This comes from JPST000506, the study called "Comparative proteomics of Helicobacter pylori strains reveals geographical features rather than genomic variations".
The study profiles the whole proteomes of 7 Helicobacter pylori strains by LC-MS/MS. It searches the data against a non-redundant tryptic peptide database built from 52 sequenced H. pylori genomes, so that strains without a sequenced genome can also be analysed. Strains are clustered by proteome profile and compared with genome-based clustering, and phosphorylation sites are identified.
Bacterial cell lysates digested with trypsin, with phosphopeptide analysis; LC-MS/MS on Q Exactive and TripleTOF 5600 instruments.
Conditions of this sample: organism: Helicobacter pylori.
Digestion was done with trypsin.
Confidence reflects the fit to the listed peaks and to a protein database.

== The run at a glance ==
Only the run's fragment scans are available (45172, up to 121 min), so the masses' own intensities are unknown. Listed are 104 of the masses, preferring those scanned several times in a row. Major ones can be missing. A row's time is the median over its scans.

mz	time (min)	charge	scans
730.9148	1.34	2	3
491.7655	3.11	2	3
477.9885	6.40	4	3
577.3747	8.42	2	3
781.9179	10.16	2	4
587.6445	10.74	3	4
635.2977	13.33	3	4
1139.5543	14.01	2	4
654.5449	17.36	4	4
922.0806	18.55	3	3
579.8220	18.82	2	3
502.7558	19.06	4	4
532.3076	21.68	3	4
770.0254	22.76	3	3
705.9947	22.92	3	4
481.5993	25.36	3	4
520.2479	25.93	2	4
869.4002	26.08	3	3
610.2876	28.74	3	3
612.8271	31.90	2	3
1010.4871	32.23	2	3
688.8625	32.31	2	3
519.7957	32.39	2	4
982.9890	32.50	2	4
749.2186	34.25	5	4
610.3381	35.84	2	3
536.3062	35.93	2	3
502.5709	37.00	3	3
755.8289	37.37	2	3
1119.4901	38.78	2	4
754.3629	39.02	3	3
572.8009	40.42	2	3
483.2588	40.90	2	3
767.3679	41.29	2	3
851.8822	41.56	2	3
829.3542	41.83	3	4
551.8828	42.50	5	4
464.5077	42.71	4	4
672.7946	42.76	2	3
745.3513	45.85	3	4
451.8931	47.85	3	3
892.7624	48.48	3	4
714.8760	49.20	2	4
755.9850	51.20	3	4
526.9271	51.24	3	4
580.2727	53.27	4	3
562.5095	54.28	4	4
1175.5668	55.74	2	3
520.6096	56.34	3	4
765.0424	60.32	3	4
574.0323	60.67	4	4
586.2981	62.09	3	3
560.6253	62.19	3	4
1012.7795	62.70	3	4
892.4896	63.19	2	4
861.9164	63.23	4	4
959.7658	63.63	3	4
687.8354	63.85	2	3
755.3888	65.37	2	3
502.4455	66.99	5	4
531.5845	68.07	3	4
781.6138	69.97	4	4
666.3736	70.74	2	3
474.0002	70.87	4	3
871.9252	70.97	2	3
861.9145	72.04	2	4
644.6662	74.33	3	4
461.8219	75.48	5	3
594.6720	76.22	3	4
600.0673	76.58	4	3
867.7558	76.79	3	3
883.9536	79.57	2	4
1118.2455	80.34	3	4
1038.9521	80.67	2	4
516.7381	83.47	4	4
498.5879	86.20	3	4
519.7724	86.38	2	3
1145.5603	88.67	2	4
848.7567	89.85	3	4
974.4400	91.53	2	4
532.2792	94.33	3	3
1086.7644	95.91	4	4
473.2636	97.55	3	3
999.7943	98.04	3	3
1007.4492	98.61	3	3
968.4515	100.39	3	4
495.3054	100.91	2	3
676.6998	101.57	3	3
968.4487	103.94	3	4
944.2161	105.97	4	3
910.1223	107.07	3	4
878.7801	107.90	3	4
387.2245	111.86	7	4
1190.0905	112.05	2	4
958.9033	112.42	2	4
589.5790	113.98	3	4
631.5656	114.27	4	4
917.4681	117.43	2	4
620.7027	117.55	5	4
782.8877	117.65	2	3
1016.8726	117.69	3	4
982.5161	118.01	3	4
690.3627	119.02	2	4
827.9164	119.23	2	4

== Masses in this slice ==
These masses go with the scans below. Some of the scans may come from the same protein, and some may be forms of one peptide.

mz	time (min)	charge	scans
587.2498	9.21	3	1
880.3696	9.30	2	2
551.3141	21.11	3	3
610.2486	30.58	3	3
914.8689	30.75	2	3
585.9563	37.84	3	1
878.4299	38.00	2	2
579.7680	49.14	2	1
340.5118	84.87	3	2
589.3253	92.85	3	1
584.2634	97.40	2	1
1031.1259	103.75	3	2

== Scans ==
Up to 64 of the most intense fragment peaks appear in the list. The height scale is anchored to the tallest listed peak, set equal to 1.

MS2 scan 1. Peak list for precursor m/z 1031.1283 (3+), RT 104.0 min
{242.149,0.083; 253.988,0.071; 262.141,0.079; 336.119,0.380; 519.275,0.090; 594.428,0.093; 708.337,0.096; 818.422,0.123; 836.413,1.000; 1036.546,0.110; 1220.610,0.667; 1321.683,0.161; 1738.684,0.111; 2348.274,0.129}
ID: DGYM(+15.99)QNGYYGSLQNYTPSSLPGYKEDK
How sure: high, 90%
Matched peaks: 262.141 y2+, 519.275 y4+, 836.413 y7+, 1036.546 y9+, 1220.610 y11+, 1321.683 y12+, 336.119 b3+, 242.149 internal LQ

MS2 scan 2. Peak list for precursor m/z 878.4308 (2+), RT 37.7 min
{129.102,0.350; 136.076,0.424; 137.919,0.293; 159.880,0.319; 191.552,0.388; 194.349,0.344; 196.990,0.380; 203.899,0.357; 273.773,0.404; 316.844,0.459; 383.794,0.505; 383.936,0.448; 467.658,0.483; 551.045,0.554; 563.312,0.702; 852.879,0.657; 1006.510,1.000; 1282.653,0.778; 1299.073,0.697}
ID: GNNTSYISNEISVTTR
How sure: low, 60%
Other possibilities: other - low, 40%
Matched peaks: 563.312 y5+, 1006.510 y9+, 1282.653 y11+, 136.076 immonium Y

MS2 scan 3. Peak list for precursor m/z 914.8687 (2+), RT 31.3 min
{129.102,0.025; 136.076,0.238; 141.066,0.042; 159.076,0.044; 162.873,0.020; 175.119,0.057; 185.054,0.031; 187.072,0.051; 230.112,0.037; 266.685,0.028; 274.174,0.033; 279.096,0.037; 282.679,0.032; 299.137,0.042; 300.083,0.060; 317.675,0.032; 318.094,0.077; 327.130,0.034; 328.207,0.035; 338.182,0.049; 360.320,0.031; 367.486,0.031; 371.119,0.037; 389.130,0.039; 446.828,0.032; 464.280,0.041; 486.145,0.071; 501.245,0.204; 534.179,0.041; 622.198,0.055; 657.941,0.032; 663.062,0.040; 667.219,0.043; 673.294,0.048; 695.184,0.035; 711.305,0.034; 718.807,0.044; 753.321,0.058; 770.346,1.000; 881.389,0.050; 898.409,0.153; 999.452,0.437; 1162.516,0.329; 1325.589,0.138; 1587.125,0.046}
ID: ADDSDYYTQPGDYYR
How sure: very high, 99%
Matched peaks: 175.119 y1+, 338.182 y2+, 501.245 y3+, 673.294 y5+, 770.346 y6+, 898.409 y7+, 999.452 y8+, 1162.516 y9+, 1325.589 y10+, 187.072 b2+, 389.130 b4+, 667.219 b6+, 753.321 y6-NH3+, 371.119 b4-H2O+, 486.145 b5-H2O+, 159.076 a2+, 230.112 internal TQ, 279.096 internal DY, 300.083 internal DDS-H2O, 318.094 internal DDS, 136.076 immonium Y

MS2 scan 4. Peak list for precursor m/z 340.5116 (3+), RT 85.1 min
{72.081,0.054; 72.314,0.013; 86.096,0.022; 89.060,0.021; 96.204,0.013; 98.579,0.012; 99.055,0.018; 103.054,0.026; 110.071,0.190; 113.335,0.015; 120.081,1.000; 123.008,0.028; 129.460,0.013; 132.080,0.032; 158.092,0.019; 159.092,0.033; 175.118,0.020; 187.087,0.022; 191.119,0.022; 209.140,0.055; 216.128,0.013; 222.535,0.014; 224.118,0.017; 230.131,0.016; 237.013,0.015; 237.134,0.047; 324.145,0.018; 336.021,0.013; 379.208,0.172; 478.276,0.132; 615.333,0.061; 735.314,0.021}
ID: FAWHVFGR
How sure: high, 95%
Matched peaks: 175.118 y1+, 379.208 y3+, 478.276 y4+, 615.333 y5+, 158.092 y1-NH3+, 191.119 a2+, 209.140 internal HV-CO, 237.134 internal HV, 324.145 internal WH, 72.081 immonium V, 110.071 immonium H, 120.081 immonium F, 159.092 immonium W

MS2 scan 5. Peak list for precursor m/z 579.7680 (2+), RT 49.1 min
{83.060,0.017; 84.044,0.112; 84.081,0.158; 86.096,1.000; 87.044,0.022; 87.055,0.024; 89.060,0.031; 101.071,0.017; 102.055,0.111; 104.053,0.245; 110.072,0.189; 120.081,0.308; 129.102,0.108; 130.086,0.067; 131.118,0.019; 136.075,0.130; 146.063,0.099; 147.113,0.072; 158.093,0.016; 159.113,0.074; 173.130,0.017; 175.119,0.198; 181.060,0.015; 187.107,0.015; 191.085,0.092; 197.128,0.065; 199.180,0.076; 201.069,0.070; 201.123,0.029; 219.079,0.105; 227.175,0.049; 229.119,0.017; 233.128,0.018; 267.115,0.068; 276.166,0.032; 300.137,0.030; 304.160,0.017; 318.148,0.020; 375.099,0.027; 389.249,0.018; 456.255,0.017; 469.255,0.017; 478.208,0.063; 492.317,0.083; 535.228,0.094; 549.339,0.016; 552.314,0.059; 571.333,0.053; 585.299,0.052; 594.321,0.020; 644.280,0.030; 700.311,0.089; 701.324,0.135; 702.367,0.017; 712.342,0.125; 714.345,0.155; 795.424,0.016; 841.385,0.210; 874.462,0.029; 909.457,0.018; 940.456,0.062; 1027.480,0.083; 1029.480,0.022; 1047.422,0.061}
ID: MSVEC(+57.02)YLTR
How sure: very high, 99%
Matched peaks: 175.119 y1+, 276.166 y2+, 389.249 y3+, 552.314 y4+, 712.342 y5+, 841.385 y6+, 940.456 y7+, 1027.480 y8+, 219.079 b2+, 318.148 b3+, 158.093 y1-NH3+, 201.069 b2-H2O+, 300.137 b3-H2O+, 191.085 a2+, 159.113 internal SV-CO, 187.107 internal SV, 201.123 internal VE-CO, 229.119 internal VE, 84.044 immonium E-H2O, 86.096 immonium L/I, 102.055 immonium E, 104.053 immonium M, 136.075 immonium Y

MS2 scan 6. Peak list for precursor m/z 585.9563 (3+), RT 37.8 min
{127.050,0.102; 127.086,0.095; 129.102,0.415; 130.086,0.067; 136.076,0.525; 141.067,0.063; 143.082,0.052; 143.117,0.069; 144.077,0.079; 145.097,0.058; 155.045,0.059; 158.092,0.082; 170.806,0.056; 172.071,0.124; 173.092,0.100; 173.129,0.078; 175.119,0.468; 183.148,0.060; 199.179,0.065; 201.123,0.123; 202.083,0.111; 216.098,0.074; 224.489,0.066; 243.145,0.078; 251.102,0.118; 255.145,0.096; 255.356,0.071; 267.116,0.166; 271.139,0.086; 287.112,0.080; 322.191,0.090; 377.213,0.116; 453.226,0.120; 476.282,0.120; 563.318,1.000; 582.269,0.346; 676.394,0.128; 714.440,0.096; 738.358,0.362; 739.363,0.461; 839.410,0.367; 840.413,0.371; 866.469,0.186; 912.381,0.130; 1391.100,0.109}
ID: GNNTSYISNEISVTTR
How sure: high, 90%
Matched peaks: 175.119 y1+, 377.213 y3+, 476.282 y4+, 563.318 y5+, 676.394 y6+, 172.071 b2+, 158.092 y1-NH3+, 155.045 b2-NH3+, 144.077 a2+, 136.076 immonium Y

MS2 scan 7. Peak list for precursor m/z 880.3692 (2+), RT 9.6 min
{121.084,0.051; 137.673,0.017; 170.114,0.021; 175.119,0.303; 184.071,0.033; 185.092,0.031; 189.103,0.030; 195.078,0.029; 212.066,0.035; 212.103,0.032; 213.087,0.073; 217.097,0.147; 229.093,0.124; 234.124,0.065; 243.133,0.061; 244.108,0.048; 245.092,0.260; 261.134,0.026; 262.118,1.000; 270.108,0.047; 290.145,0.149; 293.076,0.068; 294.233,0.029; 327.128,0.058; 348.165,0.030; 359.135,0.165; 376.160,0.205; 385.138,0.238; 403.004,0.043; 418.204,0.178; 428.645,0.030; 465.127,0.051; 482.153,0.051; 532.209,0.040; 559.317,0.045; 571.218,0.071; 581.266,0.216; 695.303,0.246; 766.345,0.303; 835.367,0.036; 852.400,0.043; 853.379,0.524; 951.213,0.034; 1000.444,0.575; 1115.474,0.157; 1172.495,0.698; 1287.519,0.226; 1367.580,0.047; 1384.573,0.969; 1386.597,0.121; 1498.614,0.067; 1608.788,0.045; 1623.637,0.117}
ID: FNNPDGDFSANYQDR
How sure: very high, 99%
Matched peaks: 175.119 y1+, 290.145 y2+, 418.204 y3+, 581.266 y4+, 695.303 y5+, 766.345 y6+, 853.379 y7+, 1000.444 y8+, 1115.474 y9+, 1172.495 y10+, 1287.519 y11+, 1384.573 y12+, 1498.614 y13+, 262.118 b2+, 376.160 b3+, 835.367 y7-H2O+, 244.108 b2-H2O+, 245.092 b2-NH3+, 359.135 b3-NH3+, 571.218 b5-NH3+, 234.124 a2+, 348.165 a3+, 185.092 internal PD-CO, 212.103 internal NP, 213.087 internal PD, 229.093 internal NN, 270.108 internal PDG, 327.128 internal NPD

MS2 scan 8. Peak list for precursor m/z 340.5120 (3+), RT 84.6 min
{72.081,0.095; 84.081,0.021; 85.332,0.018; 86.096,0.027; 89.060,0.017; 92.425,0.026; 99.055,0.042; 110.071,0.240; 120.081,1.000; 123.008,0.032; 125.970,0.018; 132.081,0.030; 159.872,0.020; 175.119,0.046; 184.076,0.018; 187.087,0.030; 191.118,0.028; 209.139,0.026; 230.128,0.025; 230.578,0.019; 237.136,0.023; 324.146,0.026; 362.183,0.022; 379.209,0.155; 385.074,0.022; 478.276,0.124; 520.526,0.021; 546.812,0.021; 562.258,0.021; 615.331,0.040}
Same precursor as scan 4. Shared peaks include scan 4's y1+, y3+, y4+ and y5+.
ID: FAWHVFGR
How sure: very high, 98%
Matched peaks: 175.119 y1+, 379.209 y3+, 478.276 y4+, 615.331 y5+, 362.183 y3-NH3+, 191.118 a2+, 209.139 internal HV-CO, 237.136 internal HV, 324.146 internal WH, 72.081 immonium V, 110.071 immonium H, 120.081 immonium F

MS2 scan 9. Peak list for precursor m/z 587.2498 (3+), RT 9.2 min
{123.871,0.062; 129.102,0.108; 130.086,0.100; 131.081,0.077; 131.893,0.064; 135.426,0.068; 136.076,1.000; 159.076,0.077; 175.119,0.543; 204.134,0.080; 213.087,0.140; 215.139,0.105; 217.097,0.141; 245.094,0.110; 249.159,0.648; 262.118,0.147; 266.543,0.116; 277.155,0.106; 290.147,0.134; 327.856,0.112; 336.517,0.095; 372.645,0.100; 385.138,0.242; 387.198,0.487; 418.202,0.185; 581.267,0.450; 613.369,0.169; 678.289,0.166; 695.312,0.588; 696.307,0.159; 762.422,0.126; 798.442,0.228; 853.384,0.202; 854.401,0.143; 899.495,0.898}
The same neutral mass as scan 7, at another charge and at about the same time. Shared peaks include that scan's b2+, y1+, y2+, y3+, y4+, y5+ and y7+.
ID: FNNPDGDFSANYQDR
How sure: very high, 99%
Matched peaks: 175.119 y1+, 290.147 y2+, 418.202 y3+, 581.267 y4+, 695.312 y5+, 853.384 y7+, 262.118 b2+, 678.289 y5-NH3+, 245.094 b2-NH3+, 131.081 internal SA-CO, 159.076 internal SA, 213.087 internal PD, 385.138 internal PDGD, 136.076 immonium Y

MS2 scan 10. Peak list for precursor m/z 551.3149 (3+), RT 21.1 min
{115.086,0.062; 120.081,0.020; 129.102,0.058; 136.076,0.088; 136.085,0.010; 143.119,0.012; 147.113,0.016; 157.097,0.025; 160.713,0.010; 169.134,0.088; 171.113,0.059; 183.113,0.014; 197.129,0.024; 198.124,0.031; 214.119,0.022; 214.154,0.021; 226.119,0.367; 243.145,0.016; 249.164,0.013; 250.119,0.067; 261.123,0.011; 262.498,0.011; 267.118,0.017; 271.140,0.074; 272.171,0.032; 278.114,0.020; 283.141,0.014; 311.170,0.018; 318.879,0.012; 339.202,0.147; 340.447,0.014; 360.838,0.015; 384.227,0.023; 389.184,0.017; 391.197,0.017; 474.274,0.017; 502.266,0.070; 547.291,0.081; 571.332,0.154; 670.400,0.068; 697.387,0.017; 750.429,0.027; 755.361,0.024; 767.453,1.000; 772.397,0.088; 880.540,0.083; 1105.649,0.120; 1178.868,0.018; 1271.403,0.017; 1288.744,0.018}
ID: LGVNYPQIPVNK(+57.02)PR
How sure: moderate, 75%
Other possibilities: other - very low, 25%
Matched peaks: 272.171 y2+, 571.332 y4+, 670.400 y5+, 767.453 y6+, 880.540 y7+, 1105.649 y9+, 171.113 b2+, 384.227 b4+, 547.291 b5+, 772.397 b7+, 750.429 y6-NH3+, 143.119 a2+, 129.102 internal GV-CO, 157.097 internal GV, 169.134 internal PV-CO, 197.129 internal PV, 198.124 internal PQ-CO, 214.119 internal VN, 226.119 internal PQ, 250.119 internal NY-CO, 261.123 internal YP, 271.140 internal GVN, 278.114 internal NY, 311.170 internal PVN, 339.202 internal PQI, 389.184 internal YPQ, 502.266 internal YPQI, 136.076 immonium Y

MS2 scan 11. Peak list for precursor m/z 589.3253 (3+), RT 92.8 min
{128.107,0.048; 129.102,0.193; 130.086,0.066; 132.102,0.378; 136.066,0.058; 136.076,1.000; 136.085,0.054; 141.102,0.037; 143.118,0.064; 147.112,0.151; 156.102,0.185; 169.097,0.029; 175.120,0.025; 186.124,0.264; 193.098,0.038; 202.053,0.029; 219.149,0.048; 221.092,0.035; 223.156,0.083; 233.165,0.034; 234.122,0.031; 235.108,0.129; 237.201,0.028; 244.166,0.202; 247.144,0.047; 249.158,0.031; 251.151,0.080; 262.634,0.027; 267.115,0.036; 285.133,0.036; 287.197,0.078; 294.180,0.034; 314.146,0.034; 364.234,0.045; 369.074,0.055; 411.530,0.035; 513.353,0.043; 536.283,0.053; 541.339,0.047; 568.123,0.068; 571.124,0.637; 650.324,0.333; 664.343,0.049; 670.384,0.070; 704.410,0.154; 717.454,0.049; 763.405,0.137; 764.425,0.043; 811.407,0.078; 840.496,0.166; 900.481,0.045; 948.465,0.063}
ID: HIIGDNLYGLNQALPK
How sure: very high, 99%
Matched peaks: 147.112 y1+, 244.166 y2+, 670.384 y6+, 840.496 y8+, 251.151 b2+, 364.234 b3+, 536.283 b5+, 650.324 b6+, 763.405 b7+, 129.102 y1-H2O+, 130.086 y1-NH3+, 664.343 y12-H2O++, 223.156 a2+, 193.098 internal YG-CO, 221.092 internal YG, 314.146 internal NQA, 136.076 immonium Y

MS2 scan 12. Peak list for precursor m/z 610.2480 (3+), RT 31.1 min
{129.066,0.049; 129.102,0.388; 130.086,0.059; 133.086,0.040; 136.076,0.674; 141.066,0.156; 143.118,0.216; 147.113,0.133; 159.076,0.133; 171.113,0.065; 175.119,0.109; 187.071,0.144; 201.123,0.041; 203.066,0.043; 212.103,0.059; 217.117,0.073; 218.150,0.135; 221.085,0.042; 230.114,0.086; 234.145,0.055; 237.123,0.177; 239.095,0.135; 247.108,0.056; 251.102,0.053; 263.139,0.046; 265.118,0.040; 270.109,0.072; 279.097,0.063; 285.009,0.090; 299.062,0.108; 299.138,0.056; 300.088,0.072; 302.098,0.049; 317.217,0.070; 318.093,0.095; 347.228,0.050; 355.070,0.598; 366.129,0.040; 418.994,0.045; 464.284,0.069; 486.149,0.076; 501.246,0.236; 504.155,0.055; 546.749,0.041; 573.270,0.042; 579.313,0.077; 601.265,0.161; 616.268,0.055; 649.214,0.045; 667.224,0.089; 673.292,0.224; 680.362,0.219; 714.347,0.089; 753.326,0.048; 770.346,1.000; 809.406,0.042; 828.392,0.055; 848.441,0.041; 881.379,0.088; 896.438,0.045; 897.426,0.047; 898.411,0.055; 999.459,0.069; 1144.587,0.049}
The same neutral mass as scan 3, at another charge and at about the same time. Recurring here: scan 3's b2+, b6+, y1+, y3+, y5+, y6+, y7+ and y8+.
ID: ADDSDYYTQPGDYYR
How sure: very high, 99%
Matched peaks: 175.119 y1+, 501.246 y3+, 616.268 y4+, 673.292 y5+, 770.346 y6+, 898.411 y7+, 999.459 y8+, 187.071 b2+, 302.098 b3+, 504.155 b5+, 667.224 b6+, 753.326 y6-NH3+, 881.379 y7-NH3+, 486.149 b5-H2O+, 649.214 b6-H2O+, 159.076 a2+, 203.066 internal DS, 212.103 internal TQ-H2O, 230.114 internal TQ, 237.123 internal YT-CO, 247.108 internal YT-H2O, 251.102 internal DY-CO, 265.118 internal YT, 270.109 internal PGD, 279.097 internal DY, 318.093 internal DDS, 366.129 internal SDY, 136.076 immonium Y

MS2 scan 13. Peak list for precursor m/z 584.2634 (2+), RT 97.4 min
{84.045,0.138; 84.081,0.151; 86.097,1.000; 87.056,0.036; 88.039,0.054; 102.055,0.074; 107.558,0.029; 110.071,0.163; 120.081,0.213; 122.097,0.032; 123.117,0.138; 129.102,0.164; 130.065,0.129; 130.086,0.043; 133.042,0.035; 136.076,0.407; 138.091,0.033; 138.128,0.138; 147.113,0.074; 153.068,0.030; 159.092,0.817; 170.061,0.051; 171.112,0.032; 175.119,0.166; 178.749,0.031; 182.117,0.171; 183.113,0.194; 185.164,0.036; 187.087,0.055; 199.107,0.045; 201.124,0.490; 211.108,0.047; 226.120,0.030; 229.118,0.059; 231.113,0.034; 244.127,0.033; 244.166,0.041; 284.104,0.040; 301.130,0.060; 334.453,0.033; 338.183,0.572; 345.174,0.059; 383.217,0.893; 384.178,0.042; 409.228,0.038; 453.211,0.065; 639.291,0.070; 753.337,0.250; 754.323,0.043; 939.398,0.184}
ID: EVWNWDYR
How sure: very high, 99%
Matched peaks: 175.119 y1+, 338.183 y2+, 453.211 y3+, 639.291 y4+, 753.337 y5+, 229.118 b2+, 211.108 b2-H2O+, 102.055 a1+, 201.124 a2+, 301.130 internal WN, 84.045 immonium E-H2O, 87.056 immonium N, 88.039 immonium D, 136.076 immonium Y, 159.092 immonium W

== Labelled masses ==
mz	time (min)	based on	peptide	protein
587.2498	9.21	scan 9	FNNPDGDFSANYQDR	Outer membrane beta-barrel protein HofG (A0AB36S310)
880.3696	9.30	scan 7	FNNPDGDFSANYQDR	Outer membrane beta-barrel protein HofG (A0AB36S310)
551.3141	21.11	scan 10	LGVNYPQIPVNK(+57.02)PR (uncertain)	katA, if the peptide is right
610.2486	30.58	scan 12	ADDSDYYTQPGDYYR	katA
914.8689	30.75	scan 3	ADDSDYYTQPGDYYR	katA
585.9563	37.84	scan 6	GNNTSYISNEISVTTR	Outer membrane beta-barrel protein HofG (A0AB36S310)
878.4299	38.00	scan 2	GNNTSYISNEISVTTR (uncertain)	Outer membrane beta-barrel protein HofG (A0AB36S310), if the peptide is right
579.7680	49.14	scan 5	MSVEC(+57.02)YLTR	Pseudouridine synthase (A0AAW8XF76) (or a close relative)
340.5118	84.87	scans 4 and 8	FAWHVFGR	Outer membrane beta-barrel protein HofG (A0AB36S310)
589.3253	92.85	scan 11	HIIGDNLYGLNQALPK	Pseudouridine synthase (A0AAW8XF76)
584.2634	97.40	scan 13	EVWNWDYR	katA
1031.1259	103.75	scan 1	DGYM(+15.99)QNGYYGSLQNYTPSSLPGYKEDK	katA

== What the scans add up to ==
- Scans 1, 3, 12 and 13: 3 peptides of Catalase (katA, P77872). These scans cover residues 369-395 and 412-434 of its 505 residues. Scan 10 may belong here too.
- Scans 4, 6, 7, 8 and 9: 3 peptides of Outer membrane beta-barrel protein HofG (BB468_05855, A0AB36S310). These scans cover residues 367-382, 423-430 and 489-503 of its 514 residues. Scan 2 may belong here too.
- Scans 5 and 11: 2 peptides of Pseudouridine synthase (RGC53_02775, A0AAW8XF76). These scans cover residues 181-189 and 250-265 of its 327 residues. 1 of the peptides could also come from a close relative.